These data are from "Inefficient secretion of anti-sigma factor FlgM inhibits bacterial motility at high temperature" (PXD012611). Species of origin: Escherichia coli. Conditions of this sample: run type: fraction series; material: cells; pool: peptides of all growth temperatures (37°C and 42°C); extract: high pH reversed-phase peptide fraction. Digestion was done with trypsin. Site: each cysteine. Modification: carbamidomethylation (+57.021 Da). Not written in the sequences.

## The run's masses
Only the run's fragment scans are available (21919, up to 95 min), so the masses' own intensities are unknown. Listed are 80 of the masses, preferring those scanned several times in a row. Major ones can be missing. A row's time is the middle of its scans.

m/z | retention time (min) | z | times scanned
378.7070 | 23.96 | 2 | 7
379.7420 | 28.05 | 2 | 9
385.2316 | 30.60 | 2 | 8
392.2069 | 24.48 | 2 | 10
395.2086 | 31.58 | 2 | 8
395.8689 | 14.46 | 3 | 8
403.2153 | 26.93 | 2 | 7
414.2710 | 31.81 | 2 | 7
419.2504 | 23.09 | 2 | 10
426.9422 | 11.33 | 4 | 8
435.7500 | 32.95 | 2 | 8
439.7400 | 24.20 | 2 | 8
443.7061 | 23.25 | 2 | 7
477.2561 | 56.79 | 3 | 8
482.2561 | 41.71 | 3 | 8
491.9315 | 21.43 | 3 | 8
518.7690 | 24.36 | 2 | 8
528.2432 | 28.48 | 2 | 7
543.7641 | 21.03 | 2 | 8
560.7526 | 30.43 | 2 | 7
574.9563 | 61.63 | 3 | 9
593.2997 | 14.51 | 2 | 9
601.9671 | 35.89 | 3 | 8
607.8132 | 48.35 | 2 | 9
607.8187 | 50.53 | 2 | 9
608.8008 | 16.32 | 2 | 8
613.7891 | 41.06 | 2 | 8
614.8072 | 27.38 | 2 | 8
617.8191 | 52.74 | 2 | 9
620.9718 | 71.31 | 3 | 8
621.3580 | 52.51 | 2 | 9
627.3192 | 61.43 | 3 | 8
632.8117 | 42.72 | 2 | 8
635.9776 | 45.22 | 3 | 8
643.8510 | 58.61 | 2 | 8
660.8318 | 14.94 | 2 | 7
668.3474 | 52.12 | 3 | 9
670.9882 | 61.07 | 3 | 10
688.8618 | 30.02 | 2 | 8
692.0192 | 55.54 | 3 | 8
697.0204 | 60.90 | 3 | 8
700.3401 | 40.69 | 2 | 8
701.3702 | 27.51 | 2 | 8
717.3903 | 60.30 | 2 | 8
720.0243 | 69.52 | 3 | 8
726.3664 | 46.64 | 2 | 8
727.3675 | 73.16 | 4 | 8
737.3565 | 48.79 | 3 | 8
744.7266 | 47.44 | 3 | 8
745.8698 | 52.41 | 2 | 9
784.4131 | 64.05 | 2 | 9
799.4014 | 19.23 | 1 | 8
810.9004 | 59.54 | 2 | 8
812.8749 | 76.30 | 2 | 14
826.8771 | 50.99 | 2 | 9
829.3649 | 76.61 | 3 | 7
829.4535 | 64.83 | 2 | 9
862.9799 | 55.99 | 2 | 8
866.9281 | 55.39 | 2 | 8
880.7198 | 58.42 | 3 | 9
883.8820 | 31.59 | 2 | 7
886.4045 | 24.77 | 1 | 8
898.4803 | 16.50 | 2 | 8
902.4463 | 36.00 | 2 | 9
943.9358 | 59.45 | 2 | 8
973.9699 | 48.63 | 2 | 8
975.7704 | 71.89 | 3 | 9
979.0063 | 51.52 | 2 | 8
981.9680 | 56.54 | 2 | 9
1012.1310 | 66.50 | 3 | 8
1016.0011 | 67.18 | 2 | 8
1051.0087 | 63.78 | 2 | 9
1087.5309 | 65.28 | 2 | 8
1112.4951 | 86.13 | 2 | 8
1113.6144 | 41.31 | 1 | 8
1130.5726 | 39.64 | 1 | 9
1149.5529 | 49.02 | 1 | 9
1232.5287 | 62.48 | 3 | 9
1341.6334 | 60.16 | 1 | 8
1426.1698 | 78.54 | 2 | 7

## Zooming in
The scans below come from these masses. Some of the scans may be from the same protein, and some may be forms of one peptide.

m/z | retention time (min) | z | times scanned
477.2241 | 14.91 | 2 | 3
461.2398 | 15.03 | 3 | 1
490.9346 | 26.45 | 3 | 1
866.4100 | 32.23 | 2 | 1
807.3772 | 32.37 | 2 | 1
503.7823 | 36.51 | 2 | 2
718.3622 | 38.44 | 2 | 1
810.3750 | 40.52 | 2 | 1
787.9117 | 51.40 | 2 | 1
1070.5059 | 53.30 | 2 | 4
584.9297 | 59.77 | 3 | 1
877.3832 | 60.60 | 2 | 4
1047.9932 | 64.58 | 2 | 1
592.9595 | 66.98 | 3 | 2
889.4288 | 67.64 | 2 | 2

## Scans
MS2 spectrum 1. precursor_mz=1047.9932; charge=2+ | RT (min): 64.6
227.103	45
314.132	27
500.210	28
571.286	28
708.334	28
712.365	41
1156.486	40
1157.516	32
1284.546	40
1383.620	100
Potential peptides:
- VPESWIVQGDFEPESGYR	60%
From: HTH-type transcriptional repressor PurR (purR, P0ACP8), if the peptide is right
What each peak is:
y12: 1383.620
internal PE: 227.103
b6: 712.365
y11: 1284.546
y10: 1156.486
internal PESW: 500.210
y6: 708.334
internal PES: 314.132

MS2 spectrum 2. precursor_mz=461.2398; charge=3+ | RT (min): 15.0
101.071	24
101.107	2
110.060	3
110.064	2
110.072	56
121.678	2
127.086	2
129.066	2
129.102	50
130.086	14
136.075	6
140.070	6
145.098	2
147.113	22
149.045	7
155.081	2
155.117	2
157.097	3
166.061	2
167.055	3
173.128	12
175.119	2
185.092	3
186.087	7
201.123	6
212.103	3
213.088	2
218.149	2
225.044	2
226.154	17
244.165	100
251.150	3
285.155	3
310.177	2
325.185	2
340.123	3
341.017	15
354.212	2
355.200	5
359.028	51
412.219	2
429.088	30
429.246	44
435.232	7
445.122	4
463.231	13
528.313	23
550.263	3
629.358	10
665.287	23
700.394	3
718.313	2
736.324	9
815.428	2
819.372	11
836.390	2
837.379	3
Potential peptides:
- QTLHSDATVGQPK	99%
From: Molybdopterin-synthase adenylyltransferase (moeB, P12282)
What each peak is:
y2: 244.165
imm H: 110.072
y1-H2O: 129.102
y4: 429.246
a1: 101.071
b6-NH3: 665.287
y5: 528.313
y1: 147.113
y2-H2O: 226.154
y1-NH3: 130.086
b4-NH3: 463.231
internal TV-CO: 173.128
y6: 629.358
b7-NH3: 736.324
internal GQ: 186.087
internal TV: 201.123
y3-NH3: 355.200
b2-H2O: 212.103
b5-NH3: 550.263
y7: 700.394
internal LH: 251.150
internal VG: 157.097
b8-NH3: 837.379
internal VGQ: 285.155
internal HSD: 340.123
imm K: 101.107
y3-H2O: 354.212
y8: 815.428
b8-H2O: 836.390
y4-NH3: 412.219
b2-NH3: 213.088
b3-H2O: 325.185

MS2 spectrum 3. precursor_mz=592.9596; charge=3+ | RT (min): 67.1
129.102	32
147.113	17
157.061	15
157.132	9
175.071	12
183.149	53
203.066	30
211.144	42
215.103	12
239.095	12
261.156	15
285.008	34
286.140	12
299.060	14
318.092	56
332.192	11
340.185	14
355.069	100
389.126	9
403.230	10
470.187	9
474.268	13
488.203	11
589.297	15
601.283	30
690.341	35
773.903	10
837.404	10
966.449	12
Potential peptides:
- SDDVALPLEFTDAAANK	99%
From: Iron-sulfur cluster insertion protein ErpA (erpA, P0ACC5)
What each peak is:
b3: 318.092
internal LP-CO: 183.149
internal LP: 211.144
y7: 690.341
y1-H2O: 129.102
b6: 601.283
b2: 203.066
y1: 147.113
y6: 589.297
y2: 261.156
internal PLE: 340.185
y5: 474.268
y9: 966.449
internal DV: 215.103
y6-H2O^2: 286.140
a2: 175.071
b5: 488.203
y3: 332.192
y8: 837.404
y4: 403.230
b5-H2O: 470.187

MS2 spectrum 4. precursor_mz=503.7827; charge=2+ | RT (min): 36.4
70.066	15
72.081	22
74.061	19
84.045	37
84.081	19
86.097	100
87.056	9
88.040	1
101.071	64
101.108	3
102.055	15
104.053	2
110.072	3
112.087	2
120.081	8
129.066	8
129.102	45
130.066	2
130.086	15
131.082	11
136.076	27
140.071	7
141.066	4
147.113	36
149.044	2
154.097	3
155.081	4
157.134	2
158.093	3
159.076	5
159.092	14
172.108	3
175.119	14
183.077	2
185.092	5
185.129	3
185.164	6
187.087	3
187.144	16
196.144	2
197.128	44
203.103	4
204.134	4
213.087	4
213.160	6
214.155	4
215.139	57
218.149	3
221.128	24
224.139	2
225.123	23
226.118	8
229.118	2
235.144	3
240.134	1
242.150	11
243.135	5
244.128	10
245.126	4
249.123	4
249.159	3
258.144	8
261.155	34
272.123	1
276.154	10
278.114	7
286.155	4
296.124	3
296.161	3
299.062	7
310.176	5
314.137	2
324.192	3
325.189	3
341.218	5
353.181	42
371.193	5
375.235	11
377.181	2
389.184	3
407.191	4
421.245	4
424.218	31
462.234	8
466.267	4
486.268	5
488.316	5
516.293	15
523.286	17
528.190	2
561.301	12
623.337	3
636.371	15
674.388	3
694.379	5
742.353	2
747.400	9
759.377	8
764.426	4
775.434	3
Potential peptides:
- ELQLVYNK	99%
From: ATP synthase gamma chain (atpG, P0ABA8)
What each peak is:
imm L/I: 86.097
imm Q: 101.071
a2: 215.139
y1-H2O: 129.102
b3-H2O: 353.181
imm E-H2O: 84.045
y1: 147.113
y2: 261.155
y3: 424.218
imm Y: 136.076
b2-H2O: 225.123
imm V: 72.081
imm K-NH3: 84.081
y4: 523.286
y5: 636.371
a1: 102.055
y1-NH3: 130.086
internal LQ: 242.150
y2-NH3: 244.128
imm N: 87.056
y6-NH3: 747.400
internal YN: 278.114
internal LV-CO: 185.164
internal LV: 213.160
b3: 371.193
y5-NH3^2: 310.176
internal QLV: 341.218
b2: 243.135
y6: 764.426
b4-H2O: 466.267
internal LQ-CO: 214.155
y3-NH3: 407.191
imm K: 101.108
internal VYN: 377.181
Probable co-eluting peptide: ETTIVWEK [z=2] - y2 276.154, y3 462.234, y4 561.301, y5 674.388, y6 775.434

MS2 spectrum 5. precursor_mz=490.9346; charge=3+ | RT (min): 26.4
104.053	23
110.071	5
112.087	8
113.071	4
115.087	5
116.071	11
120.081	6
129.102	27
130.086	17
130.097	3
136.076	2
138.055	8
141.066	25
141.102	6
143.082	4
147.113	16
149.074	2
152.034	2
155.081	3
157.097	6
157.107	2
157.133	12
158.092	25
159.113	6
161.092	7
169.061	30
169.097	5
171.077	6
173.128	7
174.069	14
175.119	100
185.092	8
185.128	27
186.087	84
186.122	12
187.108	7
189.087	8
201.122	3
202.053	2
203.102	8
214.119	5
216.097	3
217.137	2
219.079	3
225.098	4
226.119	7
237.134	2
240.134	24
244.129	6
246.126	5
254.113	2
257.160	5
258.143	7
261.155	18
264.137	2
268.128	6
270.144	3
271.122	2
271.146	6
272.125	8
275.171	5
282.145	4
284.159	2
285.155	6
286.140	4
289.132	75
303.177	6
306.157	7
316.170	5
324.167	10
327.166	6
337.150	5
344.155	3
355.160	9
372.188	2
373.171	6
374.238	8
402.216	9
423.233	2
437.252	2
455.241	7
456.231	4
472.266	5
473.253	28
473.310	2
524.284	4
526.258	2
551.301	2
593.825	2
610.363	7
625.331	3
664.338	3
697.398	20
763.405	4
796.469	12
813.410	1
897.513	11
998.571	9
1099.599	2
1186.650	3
Potential peptides:
- ANVSTTTVSHVINK	99%
From: HTH-type transcriptional repressor PurR (purR, P0ACP8)
What each peak is:
b2: 186.087
b2-NH3: 169.061
y1-H2O: 129.102
a2: 158.092
y6: 697.398
y2: 261.155
y1-NH3: 130.086
y1: 147.113
y7: 796.469
y8: 897.513
internal VSH: 324.167
b4-NH3: 355.160
y9: 998.571
y3: 374.238
internal VSH-H2O: 306.157
y5: 610.363
y2-NH3: 244.129
b3: 285.155
b3-NH3: 268.128
imm H: 110.071
a3: 257.160
y11: 1186.650
y4: 473.310
internal VSHV: 423.233
internal SHVI: 437.252
b4: 372.188
y10: 1099.599
y11^2: 593.825

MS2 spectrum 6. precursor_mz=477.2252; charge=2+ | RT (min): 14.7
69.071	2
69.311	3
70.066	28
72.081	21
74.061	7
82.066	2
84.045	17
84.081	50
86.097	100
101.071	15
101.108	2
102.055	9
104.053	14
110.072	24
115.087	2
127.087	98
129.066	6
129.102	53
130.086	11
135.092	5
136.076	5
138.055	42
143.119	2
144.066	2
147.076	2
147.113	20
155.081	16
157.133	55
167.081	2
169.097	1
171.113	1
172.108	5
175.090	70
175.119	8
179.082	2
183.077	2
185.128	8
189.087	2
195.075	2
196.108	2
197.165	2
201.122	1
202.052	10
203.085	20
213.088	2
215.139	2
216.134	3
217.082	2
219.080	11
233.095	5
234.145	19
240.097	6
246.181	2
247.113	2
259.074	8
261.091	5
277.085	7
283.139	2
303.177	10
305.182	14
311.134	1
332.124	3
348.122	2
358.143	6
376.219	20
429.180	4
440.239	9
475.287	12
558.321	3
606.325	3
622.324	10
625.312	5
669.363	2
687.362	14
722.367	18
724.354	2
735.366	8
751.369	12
Potential peptides:
- AMEM[+15.9949]VAASK	95%
- AM[+15.9949]EMVAASK	5%
The fragments leave the site open.
From: ATP synthase gamma chain (atpG, P0ABA8)
What each peak is, assuming the first:
a2: 175.090
y1-H2O: 129.102
imm K-NH3: 84.081
imm V: 72.081
y4: 376.219
b2: 203.085
y1: 147.113
y2: 234.145
imm E-H2O: 84.045
imm M: 104.053
y3: 305.182
y7-CH4SO: 687.362
y7: 751.369
y5: 475.287
y1-NH3: 130.086
y6: 622.324
imm E: 102.055
y2-H2O: 216.134
b3: 332.124
y6-CH4SO: 558.321
imm K: 101.108

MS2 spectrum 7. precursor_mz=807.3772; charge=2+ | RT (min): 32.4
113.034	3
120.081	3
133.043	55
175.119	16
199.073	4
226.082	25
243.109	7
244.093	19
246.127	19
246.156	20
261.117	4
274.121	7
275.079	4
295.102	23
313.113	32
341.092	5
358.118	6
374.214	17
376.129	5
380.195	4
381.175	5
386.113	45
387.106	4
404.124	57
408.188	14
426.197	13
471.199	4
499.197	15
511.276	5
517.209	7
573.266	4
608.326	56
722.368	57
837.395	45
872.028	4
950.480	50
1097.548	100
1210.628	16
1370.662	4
Potential peptides:
- ENCIFLDNPHQAR	99%
From: Type II NADH:quinone oxidoreductase (ndh, P00393)
What each peak is:
y9: 1097.548
y6: 722.368
b3: 404.124
y5: 608.326
imm C(cam): 133.043
y8: 950.480
y7: 837.395
b3-H2O: 386.113
b2-H2O: 226.082
y2: 246.156
b2: 244.093
internal CI-CO: 246.127
y3: 374.214
y1: 175.119
y10: 1210.628
b4-H2O: 499.197
b4: 517.209
internal CI: 274.121
a3: 376.129
y4: 511.276
y11: 1370.662
internal NC: 275.079
imm F: 120.081

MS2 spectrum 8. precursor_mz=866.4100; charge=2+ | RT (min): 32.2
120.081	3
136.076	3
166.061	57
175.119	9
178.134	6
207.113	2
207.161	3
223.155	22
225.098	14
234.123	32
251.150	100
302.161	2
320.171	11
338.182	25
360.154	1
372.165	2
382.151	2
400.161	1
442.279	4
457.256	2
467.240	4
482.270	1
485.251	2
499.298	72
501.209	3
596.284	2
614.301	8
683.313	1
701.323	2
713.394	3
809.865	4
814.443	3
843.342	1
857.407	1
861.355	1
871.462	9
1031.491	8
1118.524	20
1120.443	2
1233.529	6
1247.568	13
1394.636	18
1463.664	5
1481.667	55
Potential peptides:
- IHSFESCGTVDGPGIR	99%
From: Pyruvate formate-lyase 1-activating enzyme (pflA, P0A9N6)
What each peak is:
b2: 251.150
y5: 499.298
y14: 1481.667
b3: 338.182
a2: 223.155
y11: 1118.524
y13: 1394.636
internal HS: 225.098
y12: 1247.568
b3-H2O: 320.171
y1: 175.119
y9: 871.462
y10: 1031.491
b11: 1233.529
y14-H2O: 1463.664
y4: 442.279
y15^2: 809.865
b4-H2O: 467.240
b9-H2O^2: 501.209
imm F: 120.081
y7: 713.394
y8: 814.443
b4: 485.251
b5-H2O: 596.284
internal HSF: 372.165
a4: 457.256
b6: 701.323
b6-H2O: 683.313
p-H2O^2: 857.407
b7: 861.355
y5-NH3: 482.270
b7-H2O: 843.342

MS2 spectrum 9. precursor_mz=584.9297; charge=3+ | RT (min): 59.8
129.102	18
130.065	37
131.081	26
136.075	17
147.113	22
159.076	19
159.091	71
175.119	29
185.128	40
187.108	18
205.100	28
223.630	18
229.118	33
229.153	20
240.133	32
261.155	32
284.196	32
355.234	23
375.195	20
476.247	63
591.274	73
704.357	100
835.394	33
Potential peptides:
- ASVEDWETMIDTNNK	99%
From: NADP-dependent 3-hydroxy acid dehydrogenase YdfG (ydfG, P39831)
What each peak is:
y6: 704.357
y5: 591.274
imm W: 159.091
y4: 476.247
y7: 835.394
internal VE: 229.118
y2: 261.155
b3-H2O: 240.133
y2^2: 131.081
y1: 147.113
y3: 375.195
b2: 159.076
internal SV: 187.108
y1-H2O: 129.102

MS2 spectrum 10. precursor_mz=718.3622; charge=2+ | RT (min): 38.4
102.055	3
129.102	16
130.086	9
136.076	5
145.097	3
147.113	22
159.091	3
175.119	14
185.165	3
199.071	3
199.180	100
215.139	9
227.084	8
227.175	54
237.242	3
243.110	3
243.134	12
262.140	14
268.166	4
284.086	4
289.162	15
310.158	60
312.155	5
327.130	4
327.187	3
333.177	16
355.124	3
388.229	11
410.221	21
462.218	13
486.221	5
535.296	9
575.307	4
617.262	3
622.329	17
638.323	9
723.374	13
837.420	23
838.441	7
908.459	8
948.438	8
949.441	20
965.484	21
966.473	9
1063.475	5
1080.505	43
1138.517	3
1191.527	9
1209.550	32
Potential peptides: not identified

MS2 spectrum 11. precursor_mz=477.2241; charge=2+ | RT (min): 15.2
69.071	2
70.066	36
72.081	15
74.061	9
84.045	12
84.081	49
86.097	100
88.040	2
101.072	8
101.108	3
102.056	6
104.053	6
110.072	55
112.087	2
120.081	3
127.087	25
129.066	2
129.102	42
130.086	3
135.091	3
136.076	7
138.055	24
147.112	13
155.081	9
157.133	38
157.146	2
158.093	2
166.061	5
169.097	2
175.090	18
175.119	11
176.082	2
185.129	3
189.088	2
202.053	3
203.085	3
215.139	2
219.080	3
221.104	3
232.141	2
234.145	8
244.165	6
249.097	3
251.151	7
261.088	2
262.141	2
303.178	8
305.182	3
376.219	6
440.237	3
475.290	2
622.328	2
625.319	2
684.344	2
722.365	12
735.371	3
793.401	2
The same precursor as scan 6 and at about the same time. The peaks in common include scan 6's b2, y1, y2, y3, y4, y5 and y6.
Potential peptides:
- AMEM[+15.9949]VAASK	55%
- AM[+15.9949]EMVAASK	35%
The fragments leave the site open.
From: ATP synthase gamma chain (atpG, P0ABA8)
What each peak is, assuming the first:
imm K-NH3: 84.081
y1-H2O: 129.102
a2: 175.090
imm V: 72.081
y1: 147.112
imm E-H2O: 84.045
y2: 234.145
imm M: 104.053
imm E: 102.056
y4: 376.219
y3: 305.182
y1-NH3: 130.086
b2: 203.085
imm K: 101.108
y5: 475.290
y6: 622.328

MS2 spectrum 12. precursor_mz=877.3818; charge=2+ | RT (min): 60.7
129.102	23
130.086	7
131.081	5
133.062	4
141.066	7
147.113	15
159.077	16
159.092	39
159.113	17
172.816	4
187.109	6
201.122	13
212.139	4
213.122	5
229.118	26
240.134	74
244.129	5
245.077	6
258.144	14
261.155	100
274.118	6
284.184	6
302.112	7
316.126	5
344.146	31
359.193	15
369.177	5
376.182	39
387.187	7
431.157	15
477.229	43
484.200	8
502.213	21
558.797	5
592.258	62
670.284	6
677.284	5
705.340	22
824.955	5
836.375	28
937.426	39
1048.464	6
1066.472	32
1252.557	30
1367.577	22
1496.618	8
Compared with scan 9, the neutral mass is about 0.98 Da heavier. Shared peaks include that scan's b2, y1 and y2. Shifted by that mass: that scan's y3 to 376.182, y4 to 477.229, y5 to 592.258, y6 to 705.340, y7 to 836.375.
Potential peptides:
- ASVEDWETMIDTN[+0.9840]NK	95%
From: NADP-dependent 3-hydroxy acid dehydrogenase YdfG (ydfG, P39831)
What each peak is:
y2: 261.155
b3-H2O: 240.134
y5: 592.258
y4: 477.229
y3: 376.182
y8: 937.426
imm W: 159.092
y9: 1066.472
internal VED: 344.146
y10: 1252.557
y7: 836.375
internal VE: 229.118
y1-H2O: 129.102
y11: 1367.577
y6: 705.340
b5: 502.213
internal SV-CO: 159.113
b2: 159.077
a4: 359.193
internal EDW: 431.157
y1: 147.113
b3: 258.144
internal VE-CO: 201.122
y12: 1496.618
b5-H2O: 484.200
b4: 387.187
internal DW: 302.112
b2-H2O: 141.066
y1-NH3: 130.086
internal DW-CO: 274.118
b6-H2O: 670.284
y9-H2O: 1048.464
internal SV: 187.109
internal ED: 245.077
b4-H2O: 369.177
a2: 131.081
y2-NH3: 244.129

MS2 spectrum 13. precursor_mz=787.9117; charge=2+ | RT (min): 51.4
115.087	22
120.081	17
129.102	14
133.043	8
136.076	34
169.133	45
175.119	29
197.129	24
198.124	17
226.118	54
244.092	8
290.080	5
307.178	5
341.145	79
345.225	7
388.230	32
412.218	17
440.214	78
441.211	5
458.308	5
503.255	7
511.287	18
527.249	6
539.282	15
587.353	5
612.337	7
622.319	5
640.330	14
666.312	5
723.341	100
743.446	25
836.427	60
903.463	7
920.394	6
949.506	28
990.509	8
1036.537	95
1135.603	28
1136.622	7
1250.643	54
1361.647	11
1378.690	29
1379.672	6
Potential peptides:
- VPQDVSLIGYDNVR	99%
From: HTH-type transcriptional repressor PurR (purR, P0ACP8)
What each peak is:
y6: 723.341
y9: 1036.537
internal PQD: 341.145
b4: 440.214
y7: 836.427
y11: 1250.643
internal PQ: 226.118
a2: 169.133
imm Y: 136.076
y3: 388.230
y1: 175.119
y12: 1378.690
y8: 949.506
y10: 1135.603
b2: 197.129
a5: 511.287
internal PQ-CO: 198.124
a4: 412.218
b5: 539.282
internal PQDVSL: 640.330
y12-NH3: 1361.647
internal QD: 244.092
y4: 503.255
internal PQDVS: 527.249
y5: 666.312
b3-H2O: 307.178
Probable co-eluting peptide: KVEDEDFGYCESCGVEIGIR [z=3] - y3 345.225, y4 458.308, y5 587.353, b8 920.394, y9 990.509

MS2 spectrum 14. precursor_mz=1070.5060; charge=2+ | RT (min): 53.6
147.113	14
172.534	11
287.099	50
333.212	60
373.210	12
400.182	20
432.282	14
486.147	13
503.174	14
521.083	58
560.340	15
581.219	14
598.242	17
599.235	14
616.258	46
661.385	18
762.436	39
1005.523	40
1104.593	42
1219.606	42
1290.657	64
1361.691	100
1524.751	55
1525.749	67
Potential peptides: no peptide assigned

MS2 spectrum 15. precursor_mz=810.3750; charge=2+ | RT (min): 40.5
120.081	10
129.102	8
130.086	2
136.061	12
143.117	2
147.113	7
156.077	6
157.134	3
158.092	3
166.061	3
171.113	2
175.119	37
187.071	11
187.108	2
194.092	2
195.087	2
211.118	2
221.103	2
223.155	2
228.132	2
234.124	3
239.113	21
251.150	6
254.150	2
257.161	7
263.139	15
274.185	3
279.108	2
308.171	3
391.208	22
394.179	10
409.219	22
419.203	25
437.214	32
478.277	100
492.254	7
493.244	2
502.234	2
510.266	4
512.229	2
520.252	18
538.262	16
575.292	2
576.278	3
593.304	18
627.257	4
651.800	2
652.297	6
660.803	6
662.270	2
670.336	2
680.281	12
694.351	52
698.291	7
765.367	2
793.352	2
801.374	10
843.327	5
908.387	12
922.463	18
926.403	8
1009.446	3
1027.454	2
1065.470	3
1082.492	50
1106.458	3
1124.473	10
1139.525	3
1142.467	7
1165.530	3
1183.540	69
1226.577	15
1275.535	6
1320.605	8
Potential peptides:
- EGIHTCLDTN[+0.9840]GFVR	99%
From: Pyruvate formate-lyase 1-activating enzyme (pflA, P0A9N6)
What each peak is:
y4: 478.277
y10: 1183.540
y6: 694.351
y9: 1082.492
y1: 175.119
b4: 437.214
b4-H2O: 419.203
a4: 409.219
internal HT: 239.113
b5-H2O: 520.252
y5: 593.304
y8: 922.463
b5: 538.262
b8-H2O: 908.387
b6-H2O: 680.281
b2: 187.071
b10-H2O: 1124.473
p-H2O^2: 801.374
imm F: 120.081
b8: 926.403
y11: 1320.605
y2-NH3: 257.161
b10: 1142.467
b6: 698.291
internal IH: 251.150
y11^2: 660.803
a5: 510.266
y10-H2O: 1165.530
y1-NH3: 158.092
internal GIH: 308.171
y5-NH3: 576.278
b9-H2O: 1009.446
y9-NH3: 1065.470
y2: 274.185
b9: 1027.454
internal HT-H2O: 221.103
y11-H2O^2: 651.800
internal IHTC: 512.229
internal GI: 171.113
internal GI-CO: 143.117
internal IH-CO: 223.155
internal HT-CO: 211.118

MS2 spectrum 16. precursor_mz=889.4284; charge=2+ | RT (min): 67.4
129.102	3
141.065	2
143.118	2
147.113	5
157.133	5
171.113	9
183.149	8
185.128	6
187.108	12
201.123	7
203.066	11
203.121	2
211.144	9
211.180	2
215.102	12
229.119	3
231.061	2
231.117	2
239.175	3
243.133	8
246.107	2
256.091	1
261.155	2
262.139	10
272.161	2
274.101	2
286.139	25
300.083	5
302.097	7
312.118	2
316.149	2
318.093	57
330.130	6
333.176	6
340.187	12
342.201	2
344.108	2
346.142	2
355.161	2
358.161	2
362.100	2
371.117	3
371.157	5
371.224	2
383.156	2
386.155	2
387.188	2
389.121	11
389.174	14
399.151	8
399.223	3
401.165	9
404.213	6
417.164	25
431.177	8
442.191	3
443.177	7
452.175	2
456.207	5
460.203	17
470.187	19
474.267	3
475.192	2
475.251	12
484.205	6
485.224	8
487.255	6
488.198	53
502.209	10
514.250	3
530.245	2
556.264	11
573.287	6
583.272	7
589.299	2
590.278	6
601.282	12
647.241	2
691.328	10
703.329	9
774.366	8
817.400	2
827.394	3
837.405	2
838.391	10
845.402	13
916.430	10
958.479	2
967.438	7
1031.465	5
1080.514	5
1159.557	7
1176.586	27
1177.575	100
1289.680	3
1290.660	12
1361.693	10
Relative to scan 3, this peptide measures about 0.99 Da heavier. The peaks in common include that scan's b2, b3, b5, b6 and y1. Shifted by that mass: scan 3's y2 to 262.139, y3 to 333.176, y4 to 404.213, y5 to 475.251, y6 to 590.278.
Potential peptides:
- SDDVALPLEFTDAAAN[+0.9840]K	98%
From: Iron-sulfur cluster insertion protein ErpA (erpA, P0ACC5)
What each peak is:
y11: 1177.575
b3: 318.093
b5: 488.198
b4: 417.164
internal DVA: 286.139
b5-H2O: 470.187
a5: 460.203
internal DV: 215.102
b6: 601.282
internal DV-CO: 187.108
y12: 1290.660
y5: 475.251
internal PLE: 340.187
b2: 203.066
y8: 838.391
y7: 691.328
y2: 262.139
y13: 1361.693
internal PLEFTD: 703.329
internal DDVA: 401.165
internal LP: 211.144
internal VA: 171.113
internal LP-CO: 183.149
internal LE: 243.133
b4-H2O: 399.151
b6-H2O: 583.272
y9: 967.438
y11-H2O: 1159.557
internal DDV: 330.130
y4: 404.213
y3: 333.176
internal PLEF: 487.255
internal AL: 185.128
y6: 590.278
a6: 573.287
y1: 147.113
b3-H2O: 300.083
internal AL-CO: 157.133
y10: 1080.514
internal DVAL: 399.223
y1-H2O: 129.102
internal DD: 231.061
y16-NH3^2: 837.405
y3-NH3: 316.149
y4-NH3: 387.188
internal VA-CO: 143.118

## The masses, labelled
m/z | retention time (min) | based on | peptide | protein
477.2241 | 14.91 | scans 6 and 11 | AMEM[+15.9949]VAASK (site uncertain) | atpG
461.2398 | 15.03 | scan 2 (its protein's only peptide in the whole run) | QTLHSDATVGQPK | moeB (rests on one peptide)
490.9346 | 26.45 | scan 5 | ANVSTTTVSHVINK | purR
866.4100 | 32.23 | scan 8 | IHSFESCGTVDGPGIR | pflA
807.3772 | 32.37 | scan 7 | ENCIFLDNPHQAR | ndh
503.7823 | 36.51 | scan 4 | ELQLVYNK | atpG
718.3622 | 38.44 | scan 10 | unassigned | -
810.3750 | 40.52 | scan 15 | EGIHTCLDTN[+0.9840]GFVR | pflA
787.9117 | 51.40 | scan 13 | VPQDVSLIGYDNVR | purR
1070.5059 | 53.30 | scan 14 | unassigned | -
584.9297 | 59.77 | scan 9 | ASVEDWETMIDTNNK | ydfG
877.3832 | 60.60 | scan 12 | ASVEDWETMIDTN[+0.9840]NK | ydfG
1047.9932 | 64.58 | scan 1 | VPESWIVQGDFEPESGYR (uncertain) | purR, if the peptide is right
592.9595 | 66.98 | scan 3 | SDDVALPLEFTDAAANK | erpA
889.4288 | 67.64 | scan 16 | SDDVALPLEFTDAAAN[+0.9840]K | erpA

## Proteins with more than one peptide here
- Scans 4, 6 and 11: 2 peptides of ATP synthase gamma chain (atpG, P0ABA8). These scans cover residues 23-31 and 260-267 of its 287 residues.
- Scans 5 and 13: 2 peptides of HTH-type transcriptional repressor PurR (purR, P0ACP8). These scans cover residues 11-24 and 265-278 of its 341 residues. Scan 1 may belong here too.
- Scans 8 and 15: 2 peptides of Pyruvate formate-lyase 1-activating enzyme (pflA, P0A9N6). These scans cover residues 7-22 and 98-111 of its 246 residues.